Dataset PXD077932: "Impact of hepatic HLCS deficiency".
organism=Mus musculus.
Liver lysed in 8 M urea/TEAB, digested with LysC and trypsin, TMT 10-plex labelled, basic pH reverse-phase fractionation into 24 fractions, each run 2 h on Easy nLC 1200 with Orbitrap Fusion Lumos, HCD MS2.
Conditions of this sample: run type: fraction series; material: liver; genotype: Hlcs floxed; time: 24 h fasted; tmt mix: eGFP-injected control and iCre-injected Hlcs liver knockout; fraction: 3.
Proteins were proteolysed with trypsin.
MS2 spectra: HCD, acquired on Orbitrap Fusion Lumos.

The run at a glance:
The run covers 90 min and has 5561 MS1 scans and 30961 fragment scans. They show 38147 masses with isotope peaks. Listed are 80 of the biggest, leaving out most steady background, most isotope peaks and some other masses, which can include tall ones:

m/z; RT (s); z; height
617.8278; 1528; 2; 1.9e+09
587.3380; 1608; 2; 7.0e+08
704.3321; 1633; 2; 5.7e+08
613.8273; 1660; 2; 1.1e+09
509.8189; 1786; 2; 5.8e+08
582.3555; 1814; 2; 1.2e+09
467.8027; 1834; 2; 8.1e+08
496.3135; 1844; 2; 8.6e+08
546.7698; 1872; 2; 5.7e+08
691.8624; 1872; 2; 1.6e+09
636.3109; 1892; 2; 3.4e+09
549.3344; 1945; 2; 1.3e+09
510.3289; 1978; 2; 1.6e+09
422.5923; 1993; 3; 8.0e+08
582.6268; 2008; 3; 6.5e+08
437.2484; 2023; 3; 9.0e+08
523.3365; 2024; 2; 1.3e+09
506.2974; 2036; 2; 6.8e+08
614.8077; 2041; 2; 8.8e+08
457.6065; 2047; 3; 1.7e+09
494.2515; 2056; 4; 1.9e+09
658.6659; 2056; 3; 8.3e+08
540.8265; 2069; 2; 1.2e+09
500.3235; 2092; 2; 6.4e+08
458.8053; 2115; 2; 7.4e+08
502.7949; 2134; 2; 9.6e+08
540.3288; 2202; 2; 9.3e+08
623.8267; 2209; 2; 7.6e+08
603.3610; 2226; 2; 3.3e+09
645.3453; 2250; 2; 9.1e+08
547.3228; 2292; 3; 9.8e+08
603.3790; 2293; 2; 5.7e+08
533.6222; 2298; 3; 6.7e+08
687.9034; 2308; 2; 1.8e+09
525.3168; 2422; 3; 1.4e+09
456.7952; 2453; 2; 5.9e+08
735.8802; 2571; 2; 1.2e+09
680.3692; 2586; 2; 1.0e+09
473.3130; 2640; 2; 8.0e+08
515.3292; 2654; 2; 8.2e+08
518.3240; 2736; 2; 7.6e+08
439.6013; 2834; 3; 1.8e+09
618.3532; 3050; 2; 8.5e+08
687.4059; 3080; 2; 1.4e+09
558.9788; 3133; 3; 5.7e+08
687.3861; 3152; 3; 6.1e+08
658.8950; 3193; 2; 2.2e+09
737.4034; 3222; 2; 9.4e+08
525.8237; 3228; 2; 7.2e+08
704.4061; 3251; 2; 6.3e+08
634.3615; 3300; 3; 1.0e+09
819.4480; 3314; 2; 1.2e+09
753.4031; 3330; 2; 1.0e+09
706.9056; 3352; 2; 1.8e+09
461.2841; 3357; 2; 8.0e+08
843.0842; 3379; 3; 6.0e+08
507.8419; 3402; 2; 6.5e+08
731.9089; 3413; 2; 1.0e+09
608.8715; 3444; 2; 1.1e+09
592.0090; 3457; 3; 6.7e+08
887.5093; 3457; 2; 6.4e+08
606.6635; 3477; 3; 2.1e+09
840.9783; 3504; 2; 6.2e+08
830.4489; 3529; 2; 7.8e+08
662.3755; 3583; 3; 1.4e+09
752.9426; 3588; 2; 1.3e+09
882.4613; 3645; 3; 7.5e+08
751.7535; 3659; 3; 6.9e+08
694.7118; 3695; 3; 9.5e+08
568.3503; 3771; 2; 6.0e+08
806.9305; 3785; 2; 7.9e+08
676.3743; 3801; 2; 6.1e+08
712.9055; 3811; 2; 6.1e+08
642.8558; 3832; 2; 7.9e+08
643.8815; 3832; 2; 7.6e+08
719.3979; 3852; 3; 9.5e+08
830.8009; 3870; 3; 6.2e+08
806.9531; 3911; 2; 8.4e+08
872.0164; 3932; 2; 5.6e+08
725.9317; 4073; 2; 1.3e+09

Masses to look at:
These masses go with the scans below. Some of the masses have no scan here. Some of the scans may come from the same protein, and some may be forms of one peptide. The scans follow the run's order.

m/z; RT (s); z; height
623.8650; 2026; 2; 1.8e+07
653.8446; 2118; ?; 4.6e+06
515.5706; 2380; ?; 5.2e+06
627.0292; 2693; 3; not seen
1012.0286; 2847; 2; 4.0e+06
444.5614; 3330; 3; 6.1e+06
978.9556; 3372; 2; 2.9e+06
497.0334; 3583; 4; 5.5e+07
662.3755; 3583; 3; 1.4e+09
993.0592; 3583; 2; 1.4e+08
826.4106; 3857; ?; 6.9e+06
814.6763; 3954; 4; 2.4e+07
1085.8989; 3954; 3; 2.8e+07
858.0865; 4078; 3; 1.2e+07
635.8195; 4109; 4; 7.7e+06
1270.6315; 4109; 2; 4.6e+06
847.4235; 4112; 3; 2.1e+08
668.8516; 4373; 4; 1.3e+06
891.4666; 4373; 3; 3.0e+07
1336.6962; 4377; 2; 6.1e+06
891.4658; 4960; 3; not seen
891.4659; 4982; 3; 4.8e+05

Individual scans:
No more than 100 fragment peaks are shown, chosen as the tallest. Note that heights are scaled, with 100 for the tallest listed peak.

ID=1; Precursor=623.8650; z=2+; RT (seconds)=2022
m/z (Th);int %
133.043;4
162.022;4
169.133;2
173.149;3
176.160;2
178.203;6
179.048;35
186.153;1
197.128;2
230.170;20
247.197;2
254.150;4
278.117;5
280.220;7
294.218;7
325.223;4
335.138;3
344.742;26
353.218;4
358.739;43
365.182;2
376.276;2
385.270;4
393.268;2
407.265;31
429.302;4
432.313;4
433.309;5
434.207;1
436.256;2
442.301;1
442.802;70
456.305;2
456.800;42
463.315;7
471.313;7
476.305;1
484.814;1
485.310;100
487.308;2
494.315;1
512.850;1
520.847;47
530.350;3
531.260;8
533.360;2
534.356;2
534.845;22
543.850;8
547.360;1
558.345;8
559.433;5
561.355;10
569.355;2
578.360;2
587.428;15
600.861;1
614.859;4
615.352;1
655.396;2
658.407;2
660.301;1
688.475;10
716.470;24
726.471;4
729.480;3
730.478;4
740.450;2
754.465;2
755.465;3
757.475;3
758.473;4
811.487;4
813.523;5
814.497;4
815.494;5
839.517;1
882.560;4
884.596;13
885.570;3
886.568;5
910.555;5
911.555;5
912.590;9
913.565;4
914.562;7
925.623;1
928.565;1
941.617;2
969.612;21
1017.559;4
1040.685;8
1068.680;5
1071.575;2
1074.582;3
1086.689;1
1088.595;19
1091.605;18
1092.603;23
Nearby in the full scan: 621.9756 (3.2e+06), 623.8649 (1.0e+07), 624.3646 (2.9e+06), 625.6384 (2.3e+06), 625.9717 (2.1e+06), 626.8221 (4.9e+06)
Peptide: (+229.16)-K(+229.16)EPVGVC(+57.02)
How sure: very strong
Runners-up: -
Source protein: Cytosolic 10-formyltetrahydrofolate dehydrogenase (Aldh1l1, Q8R0Y6)
Peak annotations: immonium C(cam) at 133.043, y1 at 179.048, intact tag at 230.170, int(PVG) at 254.150, y2 at 278.117, y3 at 335.138, int(PVGV) at 353.218, y4 at 434.207, b4^2 at 456.800, b5-H2O^2 at 476.305, b5^2 at 485.310, y5 at 531.260, b6^2 at 534.845, a1 at 559.433, b1 at 587.428, prec-H2O^2 at 614.859, prec-NH3^2 at 615.352, y6 at 660.301, a2 at 688.475, b2 at 716.470, b3 at 813.523, a4 at 884.596, b4 at 912.590, a5 at 941.617, b5 at 969.612, a6 at 1040.685, b6 at 1068.680

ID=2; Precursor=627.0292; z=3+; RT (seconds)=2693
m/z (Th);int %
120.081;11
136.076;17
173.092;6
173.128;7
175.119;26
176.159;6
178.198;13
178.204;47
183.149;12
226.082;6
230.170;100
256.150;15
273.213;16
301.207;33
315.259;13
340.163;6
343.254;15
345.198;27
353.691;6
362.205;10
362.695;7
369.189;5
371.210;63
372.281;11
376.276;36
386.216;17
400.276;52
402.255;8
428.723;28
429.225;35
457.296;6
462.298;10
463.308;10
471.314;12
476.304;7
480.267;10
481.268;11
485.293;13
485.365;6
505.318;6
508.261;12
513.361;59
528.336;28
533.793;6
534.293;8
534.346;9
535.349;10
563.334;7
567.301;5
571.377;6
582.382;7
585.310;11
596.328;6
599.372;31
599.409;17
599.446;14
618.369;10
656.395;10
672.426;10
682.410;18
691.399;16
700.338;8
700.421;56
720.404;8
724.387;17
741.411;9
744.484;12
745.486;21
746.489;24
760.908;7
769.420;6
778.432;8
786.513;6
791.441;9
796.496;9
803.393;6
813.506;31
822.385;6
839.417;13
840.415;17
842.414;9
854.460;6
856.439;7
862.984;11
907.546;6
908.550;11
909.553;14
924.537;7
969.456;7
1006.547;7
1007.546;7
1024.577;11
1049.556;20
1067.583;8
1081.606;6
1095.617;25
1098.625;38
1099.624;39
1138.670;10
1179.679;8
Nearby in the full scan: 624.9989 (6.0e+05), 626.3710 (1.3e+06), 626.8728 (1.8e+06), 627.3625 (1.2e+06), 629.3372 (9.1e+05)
Peptide: (+229.16)-IQGATIPIN(+0.98)QARPNR
How sure: very strong
Runners-up: -
Source protein: Cytosolic 10-formyltetrahydrofolate dehydrogenase (Aldh1l1, Q8R0Y6)
Peak annotations: y1 at 175.119, intact tag at 230.170, a1 at 315.259, b1 at 343.254, y6-NH3^2 at 362.695, y3-NH3 at 369.189, y6^2 at 371.210, y3 at 386.216, y7^2 at 428.723, b2 at 471.314, b3 at 528.336, y9^2 at 533.793, a4 at 571.377, y5-NH3 at 596.328, b4 at 599.372, a5 at 672.426, b5-H2O at 682.410, b5 at 700.421, y6-NH3 at 724.387, y6 at 741.411, b6 at 813.506, y7-NH3 at 839.417, y7 at 856.439, y9-NH3 at 1049.556, b9 at 1138.670

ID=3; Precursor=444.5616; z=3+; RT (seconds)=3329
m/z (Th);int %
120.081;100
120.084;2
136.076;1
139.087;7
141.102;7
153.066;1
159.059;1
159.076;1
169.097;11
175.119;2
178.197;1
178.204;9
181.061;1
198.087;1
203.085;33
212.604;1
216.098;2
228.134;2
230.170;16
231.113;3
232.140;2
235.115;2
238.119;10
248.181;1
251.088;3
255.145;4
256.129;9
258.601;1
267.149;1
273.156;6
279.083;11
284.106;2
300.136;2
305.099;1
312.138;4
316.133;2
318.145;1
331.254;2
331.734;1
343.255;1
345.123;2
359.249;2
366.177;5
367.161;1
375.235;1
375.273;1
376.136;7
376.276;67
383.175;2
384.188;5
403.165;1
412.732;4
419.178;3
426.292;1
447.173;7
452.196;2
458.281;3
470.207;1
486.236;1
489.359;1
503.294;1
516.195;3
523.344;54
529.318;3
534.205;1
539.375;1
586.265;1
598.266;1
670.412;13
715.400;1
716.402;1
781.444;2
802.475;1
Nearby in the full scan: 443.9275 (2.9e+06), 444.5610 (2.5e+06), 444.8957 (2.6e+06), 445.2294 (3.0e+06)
Peptide: M(+15.99)MPASQFFK(+229.16)
How sure: weak
Runners-up: MM(+15.99)PASQFFK(+229.16) (weak)
Same sequence; the site is what is uncertain.
Source protein: Cytosolic 10-formyltetrahydrofolate dehydrogenase (Aldh1l1, Q8R0Y6)
Peak annotations under the best match: immonium F at 120.081, int(PA-CO) at 141.102, int(AS) at 159.076, int(PA) at 169.097, int(SQ-H2O) at 198.087, int(SQ) at 216.098, intact tag at 230.170, int(PAS-H2O) at 238.119, a2 at 251.088, int(PAS) at 256.129, b2 at 279.083, int(MPA) at 300.136, b3-CH4SO at 312.138, y1-NH3 at 359.249, b3 at 376.136, y1 at 376.276, b4-CH4SO at 383.175, int(PASQ) at 384.188, a4 at 419.178, b4 at 447.173, b5-CH4SO at 470.207, b5-H2O at 516.195, y2 at 523.344, b5 at 534.205, b6-CH4SO at 598.266, y3 at 670.412, y4-NH3 at 781.444

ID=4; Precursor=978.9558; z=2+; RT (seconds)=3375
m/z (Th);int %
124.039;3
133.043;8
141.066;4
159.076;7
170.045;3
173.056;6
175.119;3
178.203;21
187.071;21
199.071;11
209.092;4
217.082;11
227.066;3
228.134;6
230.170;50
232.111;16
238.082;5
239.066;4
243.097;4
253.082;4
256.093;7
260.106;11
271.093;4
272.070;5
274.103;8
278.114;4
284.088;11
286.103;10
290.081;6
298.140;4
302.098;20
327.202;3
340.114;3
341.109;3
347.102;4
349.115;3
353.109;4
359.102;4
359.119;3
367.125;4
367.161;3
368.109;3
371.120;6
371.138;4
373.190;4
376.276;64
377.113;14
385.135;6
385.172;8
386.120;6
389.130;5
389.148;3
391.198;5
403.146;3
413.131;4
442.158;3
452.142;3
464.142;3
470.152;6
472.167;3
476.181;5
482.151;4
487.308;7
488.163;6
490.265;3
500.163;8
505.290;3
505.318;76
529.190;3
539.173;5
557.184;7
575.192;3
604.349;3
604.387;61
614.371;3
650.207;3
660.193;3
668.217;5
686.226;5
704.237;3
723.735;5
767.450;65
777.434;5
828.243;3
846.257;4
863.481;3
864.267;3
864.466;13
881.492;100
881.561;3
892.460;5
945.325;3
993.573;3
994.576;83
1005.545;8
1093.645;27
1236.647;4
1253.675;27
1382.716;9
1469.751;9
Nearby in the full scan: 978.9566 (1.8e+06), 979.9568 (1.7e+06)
Peptide: GEDGESEC(+57.02)VINYVEK(+229.16)
How sure: very strong
Runners-up: -
Source protein: Cytosolic 10-formyltetrahydrofolate dehydrogenase (Aldh1l1, Q8R0Y6)
Peak annotations: immonium C(cam) at 133.043, a2 at 159.076, int(DG) at 173.056, b2 at 187.071, int(ES-H2O) at 199.071, int(ES) at 217.082, int(IN) at 228.134, intact tag at 230.170, int(C(+57.02)V-CO) at 232.111, int(C(+57.02)V) at 260.106, int(EC(+57.02)-H2O) at 272.070, a3 at 274.103, int(NY) at 278.114, b3-H2O at 284.088, int(EC(+57.02)) at 290.081, b3 at 302.098, int(VIN) at 327.202, b4-H2O at 341.109, int(SEC(+57.02)-H2O) at 359.102, b4 at 359.119, int(EC(+57.02)V-H2O) at 371.138, int(C(+57.02)VI) at 373.190, y1 at 376.276, int(SEC(+57.02)) at 377.113, int(DGES) at 389.130, int(EC(+57.02)V) at 389.148, int(INY) at 391.198, int(GESE) at 403.146, b5-H2O at 470.152, int(SEC(+57.02)V) at 476.181, y2-H2O at 487.308, b5 at 488.163, int(VINY) at 490.265, y2 at 505.318, b6-H2O at 557.184, b6 at 575.192, y3 at 604.387, b7-H2O at 686.226, b7 at 704.237, y4 at 767.450, b8-H2O at 846.257, y5-H2O at 863.481, b8 at 864.267, y5-NH3 at 864.466, y5 at 881.492, b9-H2O at 945.325, y6 at 994.576, y7 at 1093.645, y8-NH3 at 1236.647, y8 at 1253.675, y9 at 1382.716, y10 at 1469.751

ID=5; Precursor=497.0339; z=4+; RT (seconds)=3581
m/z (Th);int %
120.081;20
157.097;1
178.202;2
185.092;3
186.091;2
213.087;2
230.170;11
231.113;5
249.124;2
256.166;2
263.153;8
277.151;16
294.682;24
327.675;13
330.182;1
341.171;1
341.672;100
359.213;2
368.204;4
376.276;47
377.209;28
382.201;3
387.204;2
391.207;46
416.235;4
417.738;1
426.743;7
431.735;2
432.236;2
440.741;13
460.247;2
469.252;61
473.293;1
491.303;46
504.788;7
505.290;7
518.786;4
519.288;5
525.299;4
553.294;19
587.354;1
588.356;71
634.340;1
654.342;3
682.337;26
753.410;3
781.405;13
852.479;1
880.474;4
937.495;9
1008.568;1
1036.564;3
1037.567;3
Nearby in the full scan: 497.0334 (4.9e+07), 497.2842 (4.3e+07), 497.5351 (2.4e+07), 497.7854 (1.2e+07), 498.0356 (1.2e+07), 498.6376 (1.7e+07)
Peptide: (+229.16)-EGHEVVGVFTIPDK(+229.16)
How sure: very strong
Runners-up: -
Source protein: Cytosolic 10-formyltetrahydrofolate dehydrogenase (Aldh1l1, Q8R0Y6)
Peak annotations: immonium F at 120.081, int(VG) at 157.097, int(PD-CO) at 185.092, int(PD) at 213.087, intact tag at 230.170, int(FT-H2O) at 231.113, int(FT) at 249.124, int(VVG) at 256.166, b3^2 at 277.151, y3^2 at 294.682, b4^2 at 341.672, b1 at 359.213, y1 at 376.276, b5-H2O^2 at 382.201, b5^2 at 391.207, b2 at 416.235, b6-H2O^2 at 431.735, b6^2 at 440.741, b7-H2O^2 at 460.247, b7^2 at 469.252, y2-H2O at 473.293, y2 at 491.303, b8^2 at 518.786, b8^2 13C at 519.288, a3 at 525.299, b3 at 553.294, y3 at 588.356, a4 at 654.342, b4 at 682.337, a5 at 753.410, b5 at 781.405, a6 at 852.479, b6 at 880.474, b7 at 937.495, a8 at 1008.568, b8 at 1036.564, b8 13C at 1037.567

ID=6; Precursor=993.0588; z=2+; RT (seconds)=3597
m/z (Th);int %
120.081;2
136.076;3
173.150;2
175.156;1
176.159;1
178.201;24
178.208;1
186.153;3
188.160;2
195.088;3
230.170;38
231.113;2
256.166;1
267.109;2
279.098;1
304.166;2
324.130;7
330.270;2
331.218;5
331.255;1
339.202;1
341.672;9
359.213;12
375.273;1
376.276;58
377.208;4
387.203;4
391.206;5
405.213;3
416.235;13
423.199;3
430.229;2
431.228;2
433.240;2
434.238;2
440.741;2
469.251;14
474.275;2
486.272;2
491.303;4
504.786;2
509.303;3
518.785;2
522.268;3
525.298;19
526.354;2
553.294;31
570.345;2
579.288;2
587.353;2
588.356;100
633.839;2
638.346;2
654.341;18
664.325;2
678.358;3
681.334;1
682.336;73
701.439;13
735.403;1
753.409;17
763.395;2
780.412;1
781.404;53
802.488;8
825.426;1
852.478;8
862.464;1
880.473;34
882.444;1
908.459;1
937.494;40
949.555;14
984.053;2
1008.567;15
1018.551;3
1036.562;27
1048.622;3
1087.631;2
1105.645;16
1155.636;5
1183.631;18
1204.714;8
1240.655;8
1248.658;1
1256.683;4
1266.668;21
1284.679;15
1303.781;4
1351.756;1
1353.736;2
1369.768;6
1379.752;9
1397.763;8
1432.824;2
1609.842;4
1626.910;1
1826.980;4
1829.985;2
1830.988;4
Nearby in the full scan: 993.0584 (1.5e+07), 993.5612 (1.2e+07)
Same neutral mass as scan 5, at another charge and at about the same time. The peaks in common include that scan's b6, b7, b7^2, b8, b8^2, y1, y2 and y3.
Peptide: (+229.16)-EGHEVVGVFTIPDK(+229.16)
How sure: very strong
Runners-up: -
Source protein: Cytosolic 10-formyltetrahydrofolate dehydrogenase (Aldh1l1, Q8R0Y6)
Peak annotations: immonium F at 120.081, int(GH) at 195.088, intact tag at 230.170, int(VVG) at 256.166, int(HE) at 267.109, int(GVF) at 304.166, int(GHE) at 324.130, a1 at 331.218, b1 at 359.213, y1 at 376.276, int(GVFT) at 405.213, b2 at 416.235, int(GHEV) at 423.199, b7^2 at 469.251, y2-NH3 at 474.275, y2 at 491.303, b8^2 at 518.785, a3 at 525.298, b3 at 553.294, y3-H2O at 570.345, y3 at 588.356, b10-H2O^2 at 633.839, a4 at 654.341, b4-H2O at 664.325, b4 at 682.336, y4 at 701.439, a5 at 753.409, b5-H2O at 763.395, b5 at 781.404, y5 at 802.488, a6 at 852.478, b6-H2O at 862.464, b6 at 880.473, b7 at 937.494, y6 at 949.555, prec-H2O^2 at 984.053, a8 at 1008.567, b8-H2O at 1018.551, b8 at 1036.562, y7 at 1048.622, y8-H2O at 1087.631, y8 at 1105.645, a9 at 1155.636, b9 at 1183.631, y9 at 1204.714, a10 at 1256.683, b10-H2O at 1266.668, b10 at 1284.679, y10 at 1303.781, a11 at 1369.768, b11-H2O at 1379.752, b11 at 1397.763, y11 at 1432.824, b13 at 1609.842, y13 at 1626.910

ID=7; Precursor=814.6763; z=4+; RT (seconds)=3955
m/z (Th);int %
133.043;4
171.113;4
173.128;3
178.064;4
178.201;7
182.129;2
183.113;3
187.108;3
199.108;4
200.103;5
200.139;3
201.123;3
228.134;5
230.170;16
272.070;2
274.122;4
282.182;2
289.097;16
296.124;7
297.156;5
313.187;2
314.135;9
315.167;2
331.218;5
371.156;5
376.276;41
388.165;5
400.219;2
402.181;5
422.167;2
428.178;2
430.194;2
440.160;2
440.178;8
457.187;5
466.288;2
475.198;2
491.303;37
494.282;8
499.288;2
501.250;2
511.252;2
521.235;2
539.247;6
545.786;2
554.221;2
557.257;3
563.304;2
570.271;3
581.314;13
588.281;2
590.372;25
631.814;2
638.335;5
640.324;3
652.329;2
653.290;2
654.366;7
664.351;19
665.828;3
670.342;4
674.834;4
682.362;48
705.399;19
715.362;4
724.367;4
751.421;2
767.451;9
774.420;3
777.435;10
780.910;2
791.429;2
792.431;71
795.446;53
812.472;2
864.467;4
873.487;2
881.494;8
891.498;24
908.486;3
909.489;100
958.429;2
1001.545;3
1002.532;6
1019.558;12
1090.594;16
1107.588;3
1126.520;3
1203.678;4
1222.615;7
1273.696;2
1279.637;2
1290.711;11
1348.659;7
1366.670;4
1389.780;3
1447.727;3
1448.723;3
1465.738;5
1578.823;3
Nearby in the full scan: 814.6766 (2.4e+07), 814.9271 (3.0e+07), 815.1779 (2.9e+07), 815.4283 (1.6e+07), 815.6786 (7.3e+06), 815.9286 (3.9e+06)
Peptide: (+229.16)-TYSTINPTDGSVIC(+57.02)QVSLAQVSDVDK(+229.16)
How sure: very strong
Runners-up: -
Source protein: Cytosolic 10-formyltetrahydrofolate dehydrogenase (Aldh1l1, Q8R0Y6)
Peak annotations: immonium C(cam) at 133.043, int(PT-CO) at 171.113, int(SL-CO) at 173.128, int(SL-H2O) at 183.113, int(SV) at 187.108, int(PT) at 199.108, int(AQ) at 200.103, int(IN-CO) at 200.139, int(SL) at 201.123, int(IN) at 228.134, intact tag at 230.170, int(IC(+57.02)) at 274.122, int(C(+57.02)Q) at 289.097, int(PTD-H2O) at 296.124, int(QVS-H2O) at 297.156, int(LAQ) at 313.187, int(PTD) at 314.135, int(QVS) at 315.167, b1 at 331.218, int(PTDG) at 371.156, y1 at 376.276, int(C(+57.02)QV) at 388.165, int(SLAQ) at 400.219, int(IC(+57.02)Q) at 402.181, int(NPTD) at 428.178, int(QVSD) at 430.194, a2 at 466.288, int(C(+57.02)QVS) at 475.198, y2 at 491.303, b2 at 494.282, int(VIC(+57.02)Q) at 501.250, int(PTDGSV) at 557.257, b3-H2O at 563.304, b3 at 581.314, y3 at 590.372, a4 at 654.366, b4-H2O at 664.351, b4 at 682.362, y4 at 705.399, a5 at 767.451, y5-H2O at 774.420, b5-H2O at 777.435, y5 at 792.431, b5 at 795.446, y6-H2O at 873.487, a6 at 881.494, y6 at 891.498, b6 at 909.489, y7-H2O at 1001.545, y7-NH3 at 1002.532, y7 at 1019.558, y8 at 1090.594, b8 at 1107.588, y9 at 1203.678, b9 at 1222.615, y10-NH3 at 1273.696, b10 at 1279.637, y10 at 1290.711, b11-H2O at 1348.659, b11 at 1366.670, y11 at 1389.780, b12-H2O at 1447.727, b12-NH3 at 1448.723, b12 at 1465.738, b13 at 1578.823

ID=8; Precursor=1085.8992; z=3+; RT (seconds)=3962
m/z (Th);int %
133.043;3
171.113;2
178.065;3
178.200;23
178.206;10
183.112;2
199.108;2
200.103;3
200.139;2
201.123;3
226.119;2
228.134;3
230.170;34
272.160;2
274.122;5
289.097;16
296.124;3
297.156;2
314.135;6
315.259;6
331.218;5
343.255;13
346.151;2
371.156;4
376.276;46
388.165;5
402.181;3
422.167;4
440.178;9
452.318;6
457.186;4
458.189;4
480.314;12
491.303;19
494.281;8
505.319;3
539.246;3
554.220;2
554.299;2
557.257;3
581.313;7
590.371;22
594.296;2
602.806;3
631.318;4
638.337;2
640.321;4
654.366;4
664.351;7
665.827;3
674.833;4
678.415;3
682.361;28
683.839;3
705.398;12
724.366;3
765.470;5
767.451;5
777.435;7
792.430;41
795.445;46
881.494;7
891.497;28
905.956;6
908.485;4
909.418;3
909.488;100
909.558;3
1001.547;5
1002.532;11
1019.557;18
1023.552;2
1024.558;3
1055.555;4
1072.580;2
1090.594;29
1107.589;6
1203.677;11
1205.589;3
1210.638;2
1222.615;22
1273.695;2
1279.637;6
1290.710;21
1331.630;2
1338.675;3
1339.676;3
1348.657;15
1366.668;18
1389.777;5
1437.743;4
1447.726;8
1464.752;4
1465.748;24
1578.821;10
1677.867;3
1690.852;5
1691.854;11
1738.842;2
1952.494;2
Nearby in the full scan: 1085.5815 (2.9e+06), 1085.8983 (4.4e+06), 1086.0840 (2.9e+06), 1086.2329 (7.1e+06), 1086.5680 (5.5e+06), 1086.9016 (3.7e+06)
Same neutral mass as scan 7, in a different charge state and at about the same time. The peaks in common include that scan's y4, y5, y6, y7, y8, y9, y10 and y11.
Peptide: (+229.16)-TYSTINPTDGSVIC(+57.02)QVSLAQVSDVDK(+229.16)
How sure: very strong
Runners-up: -
Source protein: Cytosolic 10-formyltetrahydrofolate dehydrogenase (Aldh1l1, Q8R0Y6)
Peak annotations: immonium C(cam) at 133.043, int(PT-CO) at 171.113, int(SL-H2O) at 183.112, int(PT) at 199.108, int(AQ) at 200.103, int(IN-CO) at 200.139, int(SL) at 201.123, int(IN) at 228.134, intact tag at 230.170, int(SLA) at 272.160, int(IC(+57.02)) at 274.122, int(C(+57.02)Q) at 289.097, int(PTD-H2O) at 296.124, int(PTD) at 314.135, b1 at 331.218, int(PTDG) at 371.156, y1 at 376.276, int(C(+57.02)QV) at 388.165, int(IC(+57.02)Q) at 402.181, int(PTDGS) at 458.189, y2 at 491.303, b2 at 494.281, int(PTDGSV) at 557.257, b3 at 581.313, y3 at 590.371, a4 at 654.366, b4-H2O at 664.351, b4 at 682.361, y4 at 705.398, a5 at 767.451, b5-H2O at 777.435, y5 at 792.430, b5 at 795.445, a6 at 881.494, y6 at 891.497, b6 at 909.488, y7-H2O at 1001.547, y7-NH3 at 1002.532, y7 at 1019.557, y8-H2O at 1072.580, y8 at 1090.594, b8 at 1107.589, y9 at 1203.677, b9-NH3 at 1205.589, b9 at 1222.615, y10-NH3 at 1273.695, b10 at 1279.637, y10 at 1290.710, a11 at 1338.675, a11 13C at 1339.676, b11-H2O at 1348.657, b11 at 1366.668, y11 at 1389.777, a12 at 1437.743, b12-H2O at 1447.726, b12 at 1465.748, b13 at 1578.821, y13 at 1677.867, b14 at 1738.842

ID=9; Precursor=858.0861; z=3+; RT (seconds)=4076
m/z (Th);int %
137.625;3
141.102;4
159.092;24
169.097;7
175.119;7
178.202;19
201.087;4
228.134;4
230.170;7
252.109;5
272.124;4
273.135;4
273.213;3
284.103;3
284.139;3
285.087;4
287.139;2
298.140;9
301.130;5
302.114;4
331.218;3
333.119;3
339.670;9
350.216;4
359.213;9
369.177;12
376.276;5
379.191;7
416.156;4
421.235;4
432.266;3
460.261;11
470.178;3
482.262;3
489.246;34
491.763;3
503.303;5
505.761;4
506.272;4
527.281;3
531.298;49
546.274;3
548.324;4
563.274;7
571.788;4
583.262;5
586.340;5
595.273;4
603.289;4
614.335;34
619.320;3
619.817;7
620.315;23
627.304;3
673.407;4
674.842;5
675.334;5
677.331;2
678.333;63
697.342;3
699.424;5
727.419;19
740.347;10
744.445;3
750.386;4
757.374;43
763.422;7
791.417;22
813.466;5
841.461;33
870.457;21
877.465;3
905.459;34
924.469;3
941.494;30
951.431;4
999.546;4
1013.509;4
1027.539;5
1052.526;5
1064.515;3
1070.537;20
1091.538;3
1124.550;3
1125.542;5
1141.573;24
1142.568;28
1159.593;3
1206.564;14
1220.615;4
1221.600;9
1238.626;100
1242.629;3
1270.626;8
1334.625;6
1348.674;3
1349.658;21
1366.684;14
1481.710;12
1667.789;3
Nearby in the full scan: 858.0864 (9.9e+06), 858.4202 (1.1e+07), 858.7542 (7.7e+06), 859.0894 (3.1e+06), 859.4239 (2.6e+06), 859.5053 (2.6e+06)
Peptide: (+229.16)-ETAM(+15.99)INWDQPAEAIHNW(+31.99)IR
How sure: strong
Runners-up: -
Source protein: Cytosolic 10-formyltetrahydrofolate dehydrogenase (Aldh1l1, Q8R0Y6)
Peak annotations: int(PA-CO) at 141.102, immonium W at 159.092, int(PA) at 169.097, y1 at 175.119, int(AE) at 201.087, int(IN) at 228.134, intact tag at 230.170, int(HN) at 252.109, int(AEA) at 272.124, int(NW-CO) at 273.135, int(PAE) at 298.140, int(NW) at 301.130, int(WD) at 302.114, a1 at 331.218, int(NW(+31.99)) at 333.119, b1 at 359.213, int(PAEA) at 369.177, y5^2 at 379.191, int(NWD) at 416.156, a2 at 432.266, b2 at 460.261, int(HNW(+31.99)) at 470.178, int(PAEAI) at 482.262, y3-NH3 at 489.246, a3 at 503.303, y3 at 506.272, b3 at 531.298, int(IHNW(+31.99)) at 583.262, y4-NH3 at 603.289, b4-CH4SO at 614.335, int(PAEAIH) at 619.320, y10^2 at 619.817, y4 at 620.315, y11-H2O^2 at 674.842, y11-NH3^2 at 675.334, b4 at 678.333, b5-CH4SO at 727.419, y5-NH3 at 740.347, y5 at 757.374, a5 at 763.422, b5 at 791.417, b6-CH4SO at 841.461, y6 at 870.457, a6 at 877.465, b6 at 905.459, y7-NH3 at 924.469, y7 at 941.494, b7-CH4SO at 1027.539, y8-H2O at 1052.526, y8 at 1070.537, b7 at 1091.538, y9-NH3 at 1124.550, y9 at 1141.573, b8-CH4SO at 1142.568, b8 at 1206.564, y10-H2O at 1220.615, y10-NH3 at 1221.600, y10 at 1238.626, b9-CH4SO at 1270.626, b9 at 1334.625, y11-H2O at 1348.674, y11-NH3 at 1349.658, y11 at 1366.684, y12 at 1481.710, y13 at 1667.789

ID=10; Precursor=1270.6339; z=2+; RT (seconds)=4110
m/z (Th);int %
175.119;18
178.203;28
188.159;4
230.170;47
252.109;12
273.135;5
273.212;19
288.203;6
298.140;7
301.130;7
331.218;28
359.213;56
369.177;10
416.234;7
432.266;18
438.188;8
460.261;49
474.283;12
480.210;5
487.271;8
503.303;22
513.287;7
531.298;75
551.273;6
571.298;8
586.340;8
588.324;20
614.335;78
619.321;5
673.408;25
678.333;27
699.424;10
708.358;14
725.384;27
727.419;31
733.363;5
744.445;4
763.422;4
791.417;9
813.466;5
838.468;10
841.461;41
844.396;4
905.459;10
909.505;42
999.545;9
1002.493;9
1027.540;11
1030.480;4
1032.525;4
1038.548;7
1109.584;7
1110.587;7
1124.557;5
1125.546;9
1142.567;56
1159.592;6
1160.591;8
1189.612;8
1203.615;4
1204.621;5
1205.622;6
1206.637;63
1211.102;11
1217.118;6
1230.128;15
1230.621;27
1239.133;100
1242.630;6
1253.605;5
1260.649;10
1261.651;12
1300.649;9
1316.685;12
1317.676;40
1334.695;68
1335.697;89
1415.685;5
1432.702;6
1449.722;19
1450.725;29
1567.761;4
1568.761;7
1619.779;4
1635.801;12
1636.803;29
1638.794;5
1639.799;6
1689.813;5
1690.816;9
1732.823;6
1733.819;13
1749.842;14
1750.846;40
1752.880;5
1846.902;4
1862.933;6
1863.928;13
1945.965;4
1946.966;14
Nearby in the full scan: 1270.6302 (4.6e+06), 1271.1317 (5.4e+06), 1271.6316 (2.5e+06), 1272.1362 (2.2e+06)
Against scan 9, this peptide measures about 31.98 Da lighter. Recurring here: scan 9's b1, b2, b3, b4, b5, b6 and y1. Shifted by that mass: scan 9's y3 to 474.283, y4 to 588.324, y5 to 725.384, y6 to 838.468, y7 to 909.505.
Peptide: (+229.16)-ETAM(+15.99)INWDQPAEAIHNWIR
How sure: very strong
Runners-up: -
Source protein: Cytosolic 10-formyltetrahydrofolate dehydrogenase (Aldh1l1, Q8R0Y6)
Peak annotations: y1 at 175.119, intact tag at 230.170, int(HN) at 252.109, int(NW-CO) at 273.135, y2 at 288.203, int(PAE) at 298.140, int(NW) at 301.130, a1 at 331.218, b1 at 359.213, int(PAEA) at 369.177, a2 at 432.266, int(HNW) at 438.188, b2 at 460.261, y3 at 474.283, a3 at 503.303, b3-H2O at 513.287, b3 at 531.298, int(IHNW) at 551.273, y4-NH3 at 571.298, y4 at 588.324, b4-CH4SO at 614.335, int(PAEAIH) at 619.321, b4 at 678.333, y5-NH3 at 708.358, y5 at 725.384, b5-CH4SO at 727.419, a5 at 763.422, b5 at 791.417, y6 at 838.468, b6-CH4SO at 841.461, b6 at 905.459, y7 at 909.505, b7-CH4SO at 1027.540, y8 at 1038.548, y9 at 1109.584, y9 13C at 1110.587, b8-CH4SO at 1142.567, y10-NH3 at 1189.612, y10 at 1206.637, y11-H2O at 1316.685, y11-NH3 at 1317.676, y11 at 1334.695, y11 13C at 1335.697, y12-NH3 at 1432.702, y12 at 1449.722, y12 13C at 1450.725, b12-CH4SO at 1567.761, b12-CH4SO 13C at 1568.761, y13 at 1635.801, b13-CH4SO at 1638.794, b13-CH4SO 13C at 1639.799, y14-NH3 at 1732.823, y14 at 1749.842, y15 at 1862.933, y16-CH4SO at 1945.965

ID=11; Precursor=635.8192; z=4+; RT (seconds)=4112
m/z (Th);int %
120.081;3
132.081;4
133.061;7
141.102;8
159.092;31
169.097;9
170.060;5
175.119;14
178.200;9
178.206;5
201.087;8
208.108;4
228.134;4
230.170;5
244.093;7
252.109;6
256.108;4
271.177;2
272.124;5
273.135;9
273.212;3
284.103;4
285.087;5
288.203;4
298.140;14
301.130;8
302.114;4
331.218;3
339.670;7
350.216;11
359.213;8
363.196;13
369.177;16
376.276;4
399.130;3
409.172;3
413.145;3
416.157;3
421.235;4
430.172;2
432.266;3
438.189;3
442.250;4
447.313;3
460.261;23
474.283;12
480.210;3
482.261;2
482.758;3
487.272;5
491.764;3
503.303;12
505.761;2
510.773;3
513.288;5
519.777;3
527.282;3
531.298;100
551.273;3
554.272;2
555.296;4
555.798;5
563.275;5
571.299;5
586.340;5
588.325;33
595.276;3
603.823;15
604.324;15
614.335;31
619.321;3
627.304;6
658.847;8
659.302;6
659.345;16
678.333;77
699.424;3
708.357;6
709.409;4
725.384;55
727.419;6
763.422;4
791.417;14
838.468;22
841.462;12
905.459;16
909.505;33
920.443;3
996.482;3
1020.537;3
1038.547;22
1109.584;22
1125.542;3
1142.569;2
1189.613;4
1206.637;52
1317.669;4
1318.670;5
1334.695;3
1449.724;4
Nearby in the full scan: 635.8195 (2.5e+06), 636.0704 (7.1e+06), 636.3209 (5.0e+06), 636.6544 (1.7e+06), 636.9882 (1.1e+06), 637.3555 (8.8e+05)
The same neutral mass as scan 10, in a different charge state and at about the same time. Shared peaks include scan 10's y5, y6, y7, y8, y9, y10, y11 and y12.
Peptide: (+229.16)-ETAM(+15.99)INWDQPAEAIHNWIR
How sure: very strong
Runners-up: -
Source protein: Cytosolic 10-formyltetrahydrofolate dehydrogenase (Aldh1l1, Q8R0Y6)
Peak annotations: int(PA-CO) at 141.102, immonium W at 159.092, int(PA) at 169.097, y1 at 175.119, int(AE) at 201.087, int(IN) at 228.134, intact tag at 230.170, int(DQ) at 244.093, int(HN) at 252.109, y2-NH3 at 271.177, int(AEA) at 272.124, int(NW-CO) at 273.135, y2 at 288.203, int(PAE) at 298.140, int(NW) at 301.130, int(WD) at 302.114, a1 at 331.218, b1 at 359.213, y5^2 at 363.196, int(PAEA) at 369.177, int(NWD) at 416.157, int(WDQ) at 430.172, a2 at 432.266, int(HNW) at 438.189, b2-H2O at 442.250, b2 at 460.261, y3 at 474.283, int(PAEAI) at 482.261, a3 at 503.303, y8-H2O^2 at 510.773, b3-H2O at 513.288, y8^2 at 519.777, b3 at 531.298, int(IHNW) at 551.273, y9^2 at 555.296, y9^2 13C at 555.798, y4-NH3 at 571.299, y4 at 588.325, y10^2 at 603.823, y10^2 13C at 604.324, b4-CH4SO at 614.335, int(PAEAIH) at 619.321, y11-H2O^2 at 658.847, y11-NH3^2 at 659.345, b4 at 678.333, y5-NH3 at 708.357, y5 at 725.384, b5-CH4SO at 727.419, a5 at 763.422, b5 at 791.417, y6 at 838.468, b6-CH4SO at 841.462, b6 at 905.459, y7 at 909.505, y16-H2O^2 at 996.482, y8-H2O at 1020.537, y8 at 1038.547, y9 at 1109.584, b8-CH4SO at 1142.569, y10-NH3 at 1189.613, y10 at 1206.637, y11-NH3 at 1317.669, y11-NH3 13C at 1318.670, y11 at 1334.695, y12 at 1449.724

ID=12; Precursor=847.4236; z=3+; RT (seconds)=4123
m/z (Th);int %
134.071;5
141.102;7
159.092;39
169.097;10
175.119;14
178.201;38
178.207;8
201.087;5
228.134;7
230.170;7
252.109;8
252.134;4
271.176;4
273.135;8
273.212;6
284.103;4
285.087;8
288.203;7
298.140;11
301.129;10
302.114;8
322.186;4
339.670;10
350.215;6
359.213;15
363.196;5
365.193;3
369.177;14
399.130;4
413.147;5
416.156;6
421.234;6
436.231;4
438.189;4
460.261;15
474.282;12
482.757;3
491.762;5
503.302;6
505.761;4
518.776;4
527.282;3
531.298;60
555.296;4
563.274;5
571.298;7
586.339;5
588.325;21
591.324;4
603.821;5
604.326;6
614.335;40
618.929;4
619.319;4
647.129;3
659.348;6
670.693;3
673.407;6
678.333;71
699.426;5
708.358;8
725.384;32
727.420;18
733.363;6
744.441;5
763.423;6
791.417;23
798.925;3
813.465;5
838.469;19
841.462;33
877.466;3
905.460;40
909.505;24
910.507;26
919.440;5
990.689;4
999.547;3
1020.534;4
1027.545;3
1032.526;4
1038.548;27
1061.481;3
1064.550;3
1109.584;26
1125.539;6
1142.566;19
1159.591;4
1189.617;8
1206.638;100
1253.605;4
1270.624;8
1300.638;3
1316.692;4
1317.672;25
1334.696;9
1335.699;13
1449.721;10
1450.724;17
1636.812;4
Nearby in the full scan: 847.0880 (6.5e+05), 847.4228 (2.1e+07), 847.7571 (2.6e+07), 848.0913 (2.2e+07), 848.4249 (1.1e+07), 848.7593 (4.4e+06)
Same neutral mass as scan 11, at another charge and at about the same time. Recurring here: scan 11's y7, y8, y9, y9^2, y10, y10^2, y11 and y12.
Peptide: (+229.16)-ETAM(+15.99)INWDQPAEAIHNWIR
How sure: very strong
Runners-up: -
Source protein: Cytosolic 10-formyltetrahydrofolate dehydrogenase (Aldh1l1, Q8R0Y6)
Peak annotations: int(PA-CO) at 141.102, immonium W at 159.092, int(PA) at 169.097, y1 at 175.119, int(AE) at 201.087, int(IN) at 228.134, intact tag at 230.170, int(HN) at 252.109, y2-NH3 at 271.176, int(NW-CO) at 273.135, y2 at 288.203, int(PAE) at 298.140, int(NW) at 301.129, int(WD) at 302.114, int(AIH) at 322.186, b1 at 359.213, y5^2 at 363.196, int(IHN) at 365.193, int(PAEA) at 369.177, int(NWD) at 416.156, int(AIHN) at 436.231, int(HNW) at 438.189, b2 at 460.261, y3 at 474.282, a3 at 503.302, b3 at 531.298, y9^2 at 555.296, y4-NH3 at 571.298, y4 at 588.325, y10^2 at 603.821, y10^2 13C at 604.326, b4-CH4SO at 614.335, int(PAEAIH) at 619.319, b4 at 678.333, y5-NH3 at 708.358, y5 at 725.384, b5-CH4SO at 727.420, a5 at 763.423, b5 at 791.417, y6 at 838.469, b6-CH4SO at 841.462, a6 at 877.466, b6 at 905.460, y7 at 909.505, y7 13C at 910.507, y8-H2O at 1020.534, b7-CH4SO at 1027.545, y8 at 1038.548, y9 at 1109.584, b8-CH4SO at 1142.566, y10-NH3 at 1189.617, y10 at 1206.638, prec^2 at 1270.624, y11-H2O at 1316.692, y11-NH3 at 1317.672, y11 at 1334.696, y11 13C at 1335.699, y12 at 1449.721, y12 13C at 1450.724

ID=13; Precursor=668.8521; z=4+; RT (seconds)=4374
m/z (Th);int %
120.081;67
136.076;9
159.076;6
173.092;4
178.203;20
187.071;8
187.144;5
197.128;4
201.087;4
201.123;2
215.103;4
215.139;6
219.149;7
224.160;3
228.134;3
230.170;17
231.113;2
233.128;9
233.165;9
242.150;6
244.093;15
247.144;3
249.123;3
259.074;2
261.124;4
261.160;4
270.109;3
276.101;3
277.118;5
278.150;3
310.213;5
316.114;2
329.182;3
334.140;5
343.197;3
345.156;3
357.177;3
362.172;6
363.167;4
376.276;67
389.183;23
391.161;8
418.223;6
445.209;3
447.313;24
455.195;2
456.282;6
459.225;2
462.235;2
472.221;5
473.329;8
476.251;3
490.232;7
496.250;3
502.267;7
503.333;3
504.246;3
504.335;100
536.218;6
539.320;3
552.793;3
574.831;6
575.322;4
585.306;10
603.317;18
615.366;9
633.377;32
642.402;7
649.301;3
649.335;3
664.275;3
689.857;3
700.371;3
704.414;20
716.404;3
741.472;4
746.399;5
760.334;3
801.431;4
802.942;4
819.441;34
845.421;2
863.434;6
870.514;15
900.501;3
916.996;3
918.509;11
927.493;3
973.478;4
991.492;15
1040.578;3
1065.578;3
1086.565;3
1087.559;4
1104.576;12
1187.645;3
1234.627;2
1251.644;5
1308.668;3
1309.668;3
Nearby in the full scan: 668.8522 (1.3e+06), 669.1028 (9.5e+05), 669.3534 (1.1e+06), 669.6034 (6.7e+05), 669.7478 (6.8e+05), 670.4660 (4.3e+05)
Peptide: LTLQM(+15.99)PYQLFIGGEFVDAEGAK(+229.16)
How sure: very strong
Runners-up: -
Source protein: Cytosolic 10-formyltetrahydrofolate dehydrogenase (Aldh1l1, Q8R0Y6)
Peak annotations: immonium F at 120.081, immonium Y at 136.076, int(GE-CO) at 159.076, int(AE-CO) at 173.092, int(GE) at 187.071, a2 at 187.144, b2-H2O at 197.128, int(AE) at 201.087, int(VD) at 215.103, b2 at 215.139, int(FV-CO) at 219.149, y2^2 at 224.160, int(IGG) at 228.134, intact tag at 230.170, int(PY-CO) at 233.128, int(LF-CO) at 233.165, int(LQ) at 242.150, int(GGE) at 244.093, int(FV) at 247.144, int(EF-CO) at 249.123, int(PY) at 261.124, int(LF) at 261.160, int(QM(+15.99)) at 276.101, int(EF) at 277.118, b3-H2O at 310.213, int(DAE) at 316.114, int(GEF) at 334.140, int(TLQ) at 343.197, int(IGGE) at 357.177, int(FVD) at 362.172, y1 at 376.276, int(LQM(+15.99)) at 389.183, int(GGEF) at 391.161, y2 at 447.313, b4 at 456.282, int(TLQM(+15.99)) at 490.232, int(PYQL) at 502.267, y3 at 504.335, int(QM(+15.99)PY) at 536.218, b5-CH4SO at 539.320, a5 at 575.322, b5-H2O at 585.306, b5 at 603.317, y4-H2O at 615.366, y4 at 633.377, int(PYQLF) at 649.335, b6 at 700.371, y5 at 704.414, y6-H2O at 801.431, y6 at 819.441, b7-H2O at 845.421, b7 at 863.434, y7-H2O at 900.501, y7 at 918.509, b8-CH4SO at 927.493, b8-H2O at 973.478, b8 at 991.492, b9-CH4SO at 1040.578, y8 at 1065.578, b9-H2O at 1086.565, b9-NH3 at 1087.559, b9 at 1104.576, b10-CH4SO at 1187.645, b10-NH3 at 1234.627, b10 at 1251.644, y11 at 1308.668, y11 13C at 1309.668

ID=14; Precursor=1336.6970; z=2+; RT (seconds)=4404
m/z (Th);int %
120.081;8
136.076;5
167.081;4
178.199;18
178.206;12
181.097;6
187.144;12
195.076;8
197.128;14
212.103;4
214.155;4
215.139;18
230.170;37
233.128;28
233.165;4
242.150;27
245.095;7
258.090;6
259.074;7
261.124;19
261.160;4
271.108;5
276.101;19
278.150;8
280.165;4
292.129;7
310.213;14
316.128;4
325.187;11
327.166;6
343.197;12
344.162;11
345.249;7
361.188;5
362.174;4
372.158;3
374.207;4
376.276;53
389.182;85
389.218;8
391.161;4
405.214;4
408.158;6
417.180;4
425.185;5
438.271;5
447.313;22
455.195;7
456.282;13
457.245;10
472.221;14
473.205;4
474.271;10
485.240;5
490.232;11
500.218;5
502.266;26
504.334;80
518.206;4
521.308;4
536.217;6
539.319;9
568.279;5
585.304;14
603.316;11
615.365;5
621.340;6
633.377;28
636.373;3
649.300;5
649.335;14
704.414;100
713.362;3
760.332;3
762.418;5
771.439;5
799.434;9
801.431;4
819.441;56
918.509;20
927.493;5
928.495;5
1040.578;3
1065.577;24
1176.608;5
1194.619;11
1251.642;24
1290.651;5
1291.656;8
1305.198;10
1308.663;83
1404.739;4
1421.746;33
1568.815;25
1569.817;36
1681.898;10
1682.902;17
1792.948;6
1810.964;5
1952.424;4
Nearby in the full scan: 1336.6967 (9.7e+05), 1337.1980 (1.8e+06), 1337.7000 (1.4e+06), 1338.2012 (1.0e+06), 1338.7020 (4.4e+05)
Same neutral mass as scan 13, in a different charge state. The peaks in common include that scan's y2, y3, y4, y5, y6, y7, y8 and y11.
Peptide: LTLQM(+15.99)PYQLFIGGEFVDAEGAK(+229.16)
How sure: very strong
Runners-up: -
Source protein: Cytosolic 10-formyltetrahydrofolate dehydrogenase (Aldh1l1, Q8R0Y6)
Peak annotations: immonium F at 120.081, immonium Y at 136.076, a2 at 187.144, b2-H2O at 197.128, int(LQ-CO) at 214.155, b2 at 215.139, intact tag at 230.170, int(PY-CO) at 233.128, int(LF-CO) at 233.165, int(LQ) at 242.150, int(M(+15.99)P) at 245.095, int(PY) at 261.124, int(LF) at 261.160, int(QM(+15.99)) at 276.101, int(YQ) at 292.129, b3-H2O at 310.213, int(TLQ-H2O) at 325.187, int(TLQ) at 343.197, int(FVD) at 362.174, y1 at 376.276, int(LQM(+15.99)) at 389.182, int(QLF) at 389.218, int(GGEF) at 391.161, int(YQL) at 405.214, int(M(+15.99)PY) at 408.158, b4-H2O at 438.271, y2 at 447.313, b4 at 456.282, int(TLQM(+15.99)) at 490.232, int(PYQL) at 502.266, y3 at 504.334, int(QM(+15.99)PY) at 536.217, b5-CH4SO at 539.319, b5-H2O at 585.304, b5 at 603.316, y4-H2O at 615.365, y4 at 633.377, b6-CH4SO at 636.373, int(PYQLF) at 649.335, y5 at 704.414, int(PYQLFI) at 762.418, b7-CH4SO at 799.434, y6-H2O at 801.431, y6 at 819.441, y7 at 918.509, b8-CH4SO at 927.493, b8-CH4SO 13C at 928.495, b9-CH4SO at 1040.578, y8 at 1065.577, y9-H2O at 1176.608, y9 at 1194.619, b10 at 1251.642, y11-H2O at 1290.651, y11-H2O 13C at 1291.656, y11 at 1308.663, b12 at 1421.746, y13 at 1568.815, y13 13C at 1569.817, y14 at 1681.898, y14 13C at 1682.902

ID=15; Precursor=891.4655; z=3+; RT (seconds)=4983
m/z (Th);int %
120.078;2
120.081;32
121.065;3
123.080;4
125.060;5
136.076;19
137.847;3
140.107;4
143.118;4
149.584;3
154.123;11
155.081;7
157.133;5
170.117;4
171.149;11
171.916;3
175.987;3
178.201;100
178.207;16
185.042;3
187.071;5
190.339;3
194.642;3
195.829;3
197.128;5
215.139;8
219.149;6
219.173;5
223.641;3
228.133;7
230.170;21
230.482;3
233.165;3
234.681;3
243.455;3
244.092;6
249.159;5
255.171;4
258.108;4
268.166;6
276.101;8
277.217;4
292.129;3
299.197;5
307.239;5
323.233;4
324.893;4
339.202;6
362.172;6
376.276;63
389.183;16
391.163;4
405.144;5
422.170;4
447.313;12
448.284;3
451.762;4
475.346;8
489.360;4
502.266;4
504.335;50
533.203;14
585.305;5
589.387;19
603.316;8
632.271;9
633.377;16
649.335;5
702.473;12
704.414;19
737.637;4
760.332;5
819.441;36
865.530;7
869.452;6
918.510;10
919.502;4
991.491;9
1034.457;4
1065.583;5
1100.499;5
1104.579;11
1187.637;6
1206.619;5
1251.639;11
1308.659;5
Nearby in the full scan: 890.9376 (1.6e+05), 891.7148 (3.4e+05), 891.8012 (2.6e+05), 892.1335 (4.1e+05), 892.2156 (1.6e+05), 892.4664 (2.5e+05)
Same neutral mass as scan 13, in a different charge state, but 10 min later. The peaks in common include scan 13's y2, y3, y4, y5, y6, y7, y8 and y11.
Peptide: LTLQM(+15.99)PYQLFIGGEFVDAEGAK(+229.16)
How sure: very strong
Runners-up: -
Source protein: Cytosolic 10-formyltetrahydrofolate dehydrogenase (Aldh1l1, Q8R0Y6)
Peak annotations: immonium F at 120.081, immonium Y at 136.076, int(GE) at 187.071, b2-H2O at 197.128, b2 at 215.139, int(IGG) at 228.133, intact tag at 230.170, int(GGE) at 244.092, int(AEG) at 258.108, int(QM(+15.99)) at 276.101, int(YQ) at 292.129, int(FVD) at 362.172, y1 at 376.276, int(LQM(+15.99)) at 389.183, int(GGEF) at 391.163, y2 at 447.313, int(PYQL) at 502.266, y3 at 504.335, b5-H2O at 585.305, b5 at 603.316, y4 at 633.377, int(PYQLF) at 649.335, y5 at 704.414, y6 at 819.441, y7 at 918.510, b8 at 991.491, y8 at 1065.583, b9 at 1104.579, b10 at 1251.639, y11 at 1308.659

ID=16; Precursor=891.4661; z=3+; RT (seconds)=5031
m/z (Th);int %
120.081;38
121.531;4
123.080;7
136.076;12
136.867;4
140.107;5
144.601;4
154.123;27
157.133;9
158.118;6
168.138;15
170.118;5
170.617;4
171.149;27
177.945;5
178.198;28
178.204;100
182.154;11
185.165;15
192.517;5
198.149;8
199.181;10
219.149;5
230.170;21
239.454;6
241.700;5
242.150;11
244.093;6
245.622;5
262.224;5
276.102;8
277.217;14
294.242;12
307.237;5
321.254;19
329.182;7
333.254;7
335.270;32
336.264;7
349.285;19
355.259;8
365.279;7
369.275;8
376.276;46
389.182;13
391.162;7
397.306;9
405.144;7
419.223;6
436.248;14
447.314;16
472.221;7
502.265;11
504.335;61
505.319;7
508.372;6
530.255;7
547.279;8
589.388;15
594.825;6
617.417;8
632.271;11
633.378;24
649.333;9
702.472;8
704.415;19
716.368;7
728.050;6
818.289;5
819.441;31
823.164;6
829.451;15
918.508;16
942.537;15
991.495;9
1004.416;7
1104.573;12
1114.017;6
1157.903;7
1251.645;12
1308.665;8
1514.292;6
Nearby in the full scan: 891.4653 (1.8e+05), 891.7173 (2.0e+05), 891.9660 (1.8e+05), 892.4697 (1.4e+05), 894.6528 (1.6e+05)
Same precursor as scan 15. Shared peaks include scan 15's y1, y2, y3, y4, y5, y6, y7 and y11.
Peptide: LTLQM(+15.99)PYQLFIGGEFVDAEGAK(+229.16)
How sure: strong
Runners-up: -
Source protein: Cytosolic 10-formyltetrahydrofolate dehydrogenase (Aldh1l1, Q8R0Y6)
Peak annotations: immonium F at 120.081, immonium Y at 136.076, intact tag at 230.170, int(GGE) at 244.093, y1 at 376.276, int(PYQ) at 389.182, int(GGEF) at 391.162, y2 at 447.314, int(PYQL) at 502.265, y3 at 504.335, y4 at 633.378, int(PYQLF) at 649.333, y5 at 704.415, y6 at 819.441, y7 at 918.508, b8 at 991.495, b9 at 1104.573, b10 at 1251.645, y11 at 1308.665

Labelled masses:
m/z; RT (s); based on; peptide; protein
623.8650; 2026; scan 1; (+229.16)-K(+229.16)EPVGVC(+57.02); Aldh1l1
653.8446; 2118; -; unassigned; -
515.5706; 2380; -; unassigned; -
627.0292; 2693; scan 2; (+229.16)-IQGATIPIN(+0.98)QARPNR; Aldh1l1
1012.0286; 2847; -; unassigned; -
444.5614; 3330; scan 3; M(+15.99)MPASQFFK(+229.16) (site uncertain); Aldh1l1
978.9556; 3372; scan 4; GEDGESEC(+57.02)VINYVEK(+229.16); Aldh1l1
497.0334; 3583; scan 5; (+229.16)-EGHEVVGVFTIPDK(+229.16); Aldh1l1
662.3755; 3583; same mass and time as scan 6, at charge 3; (+229.16)-EGHEVVGVFTIPDK(+229.16); Aldh1l1
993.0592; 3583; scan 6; (+229.16)-EGHEVVGVFTIPDK(+229.16); Aldh1l1
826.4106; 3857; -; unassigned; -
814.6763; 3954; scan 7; (+229.16)-TYSTINPTDGSVIC(+57.02)QVSLAQVSDVDK(+229.16); Aldh1l1
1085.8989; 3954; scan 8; (+229.16)-TYSTINPTDGSVIC(+57.02)QVSLAQVSDVDK(+229.16); Aldh1l1
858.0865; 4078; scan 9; (+229.16)-ETAM(+15.99)INWDQPAEAIHNW(+31.99)IR; Aldh1l1
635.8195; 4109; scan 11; (+229.16)-ETAM(+15.99)INWDQPAEAIHNWIR; Aldh1l1
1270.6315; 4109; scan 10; (+229.16)-ETAM(+15.99)INWDQPAEAIHNWIR; Aldh1l1
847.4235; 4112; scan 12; (+229.16)-ETAM(+15.99)INWDQPAEAIHNWIR; Aldh1l1
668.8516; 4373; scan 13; LTLQM(+15.99)PYQLFIGGEFVDAEGAK(+229.16); Aldh1l1
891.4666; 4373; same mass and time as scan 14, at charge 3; LTLQM(+15.99)PYQLFIGGEFVDAEGAK(+229.16); Aldh1l1
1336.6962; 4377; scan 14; LTLQM(+15.99)PYQLFIGGEFVDAEGAK(+229.16); Aldh1l1
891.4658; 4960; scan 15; LTLQM(+15.99)PYQLFIGGEFVDAEGAK(+229.16); Aldh1l1
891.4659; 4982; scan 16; LTLQM(+15.99)PYQLFIGGEFVDAEGAK(+229.16); Aldh1l1

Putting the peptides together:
- Scans 1, 2, 3, 4, 5, 6, 7, 8, 9, 10, 11, 12, 13, 14, 15 and 16: 8 peptides of Cytosolic 10-formyltetrahydrofolate dehydrogenase (Aldh1l1, Q8R0Y6). These scans cover residues 22-35, 207-225, 299-307, 397-411, 416-463, 540-554 and 561-567 of its 902 residues.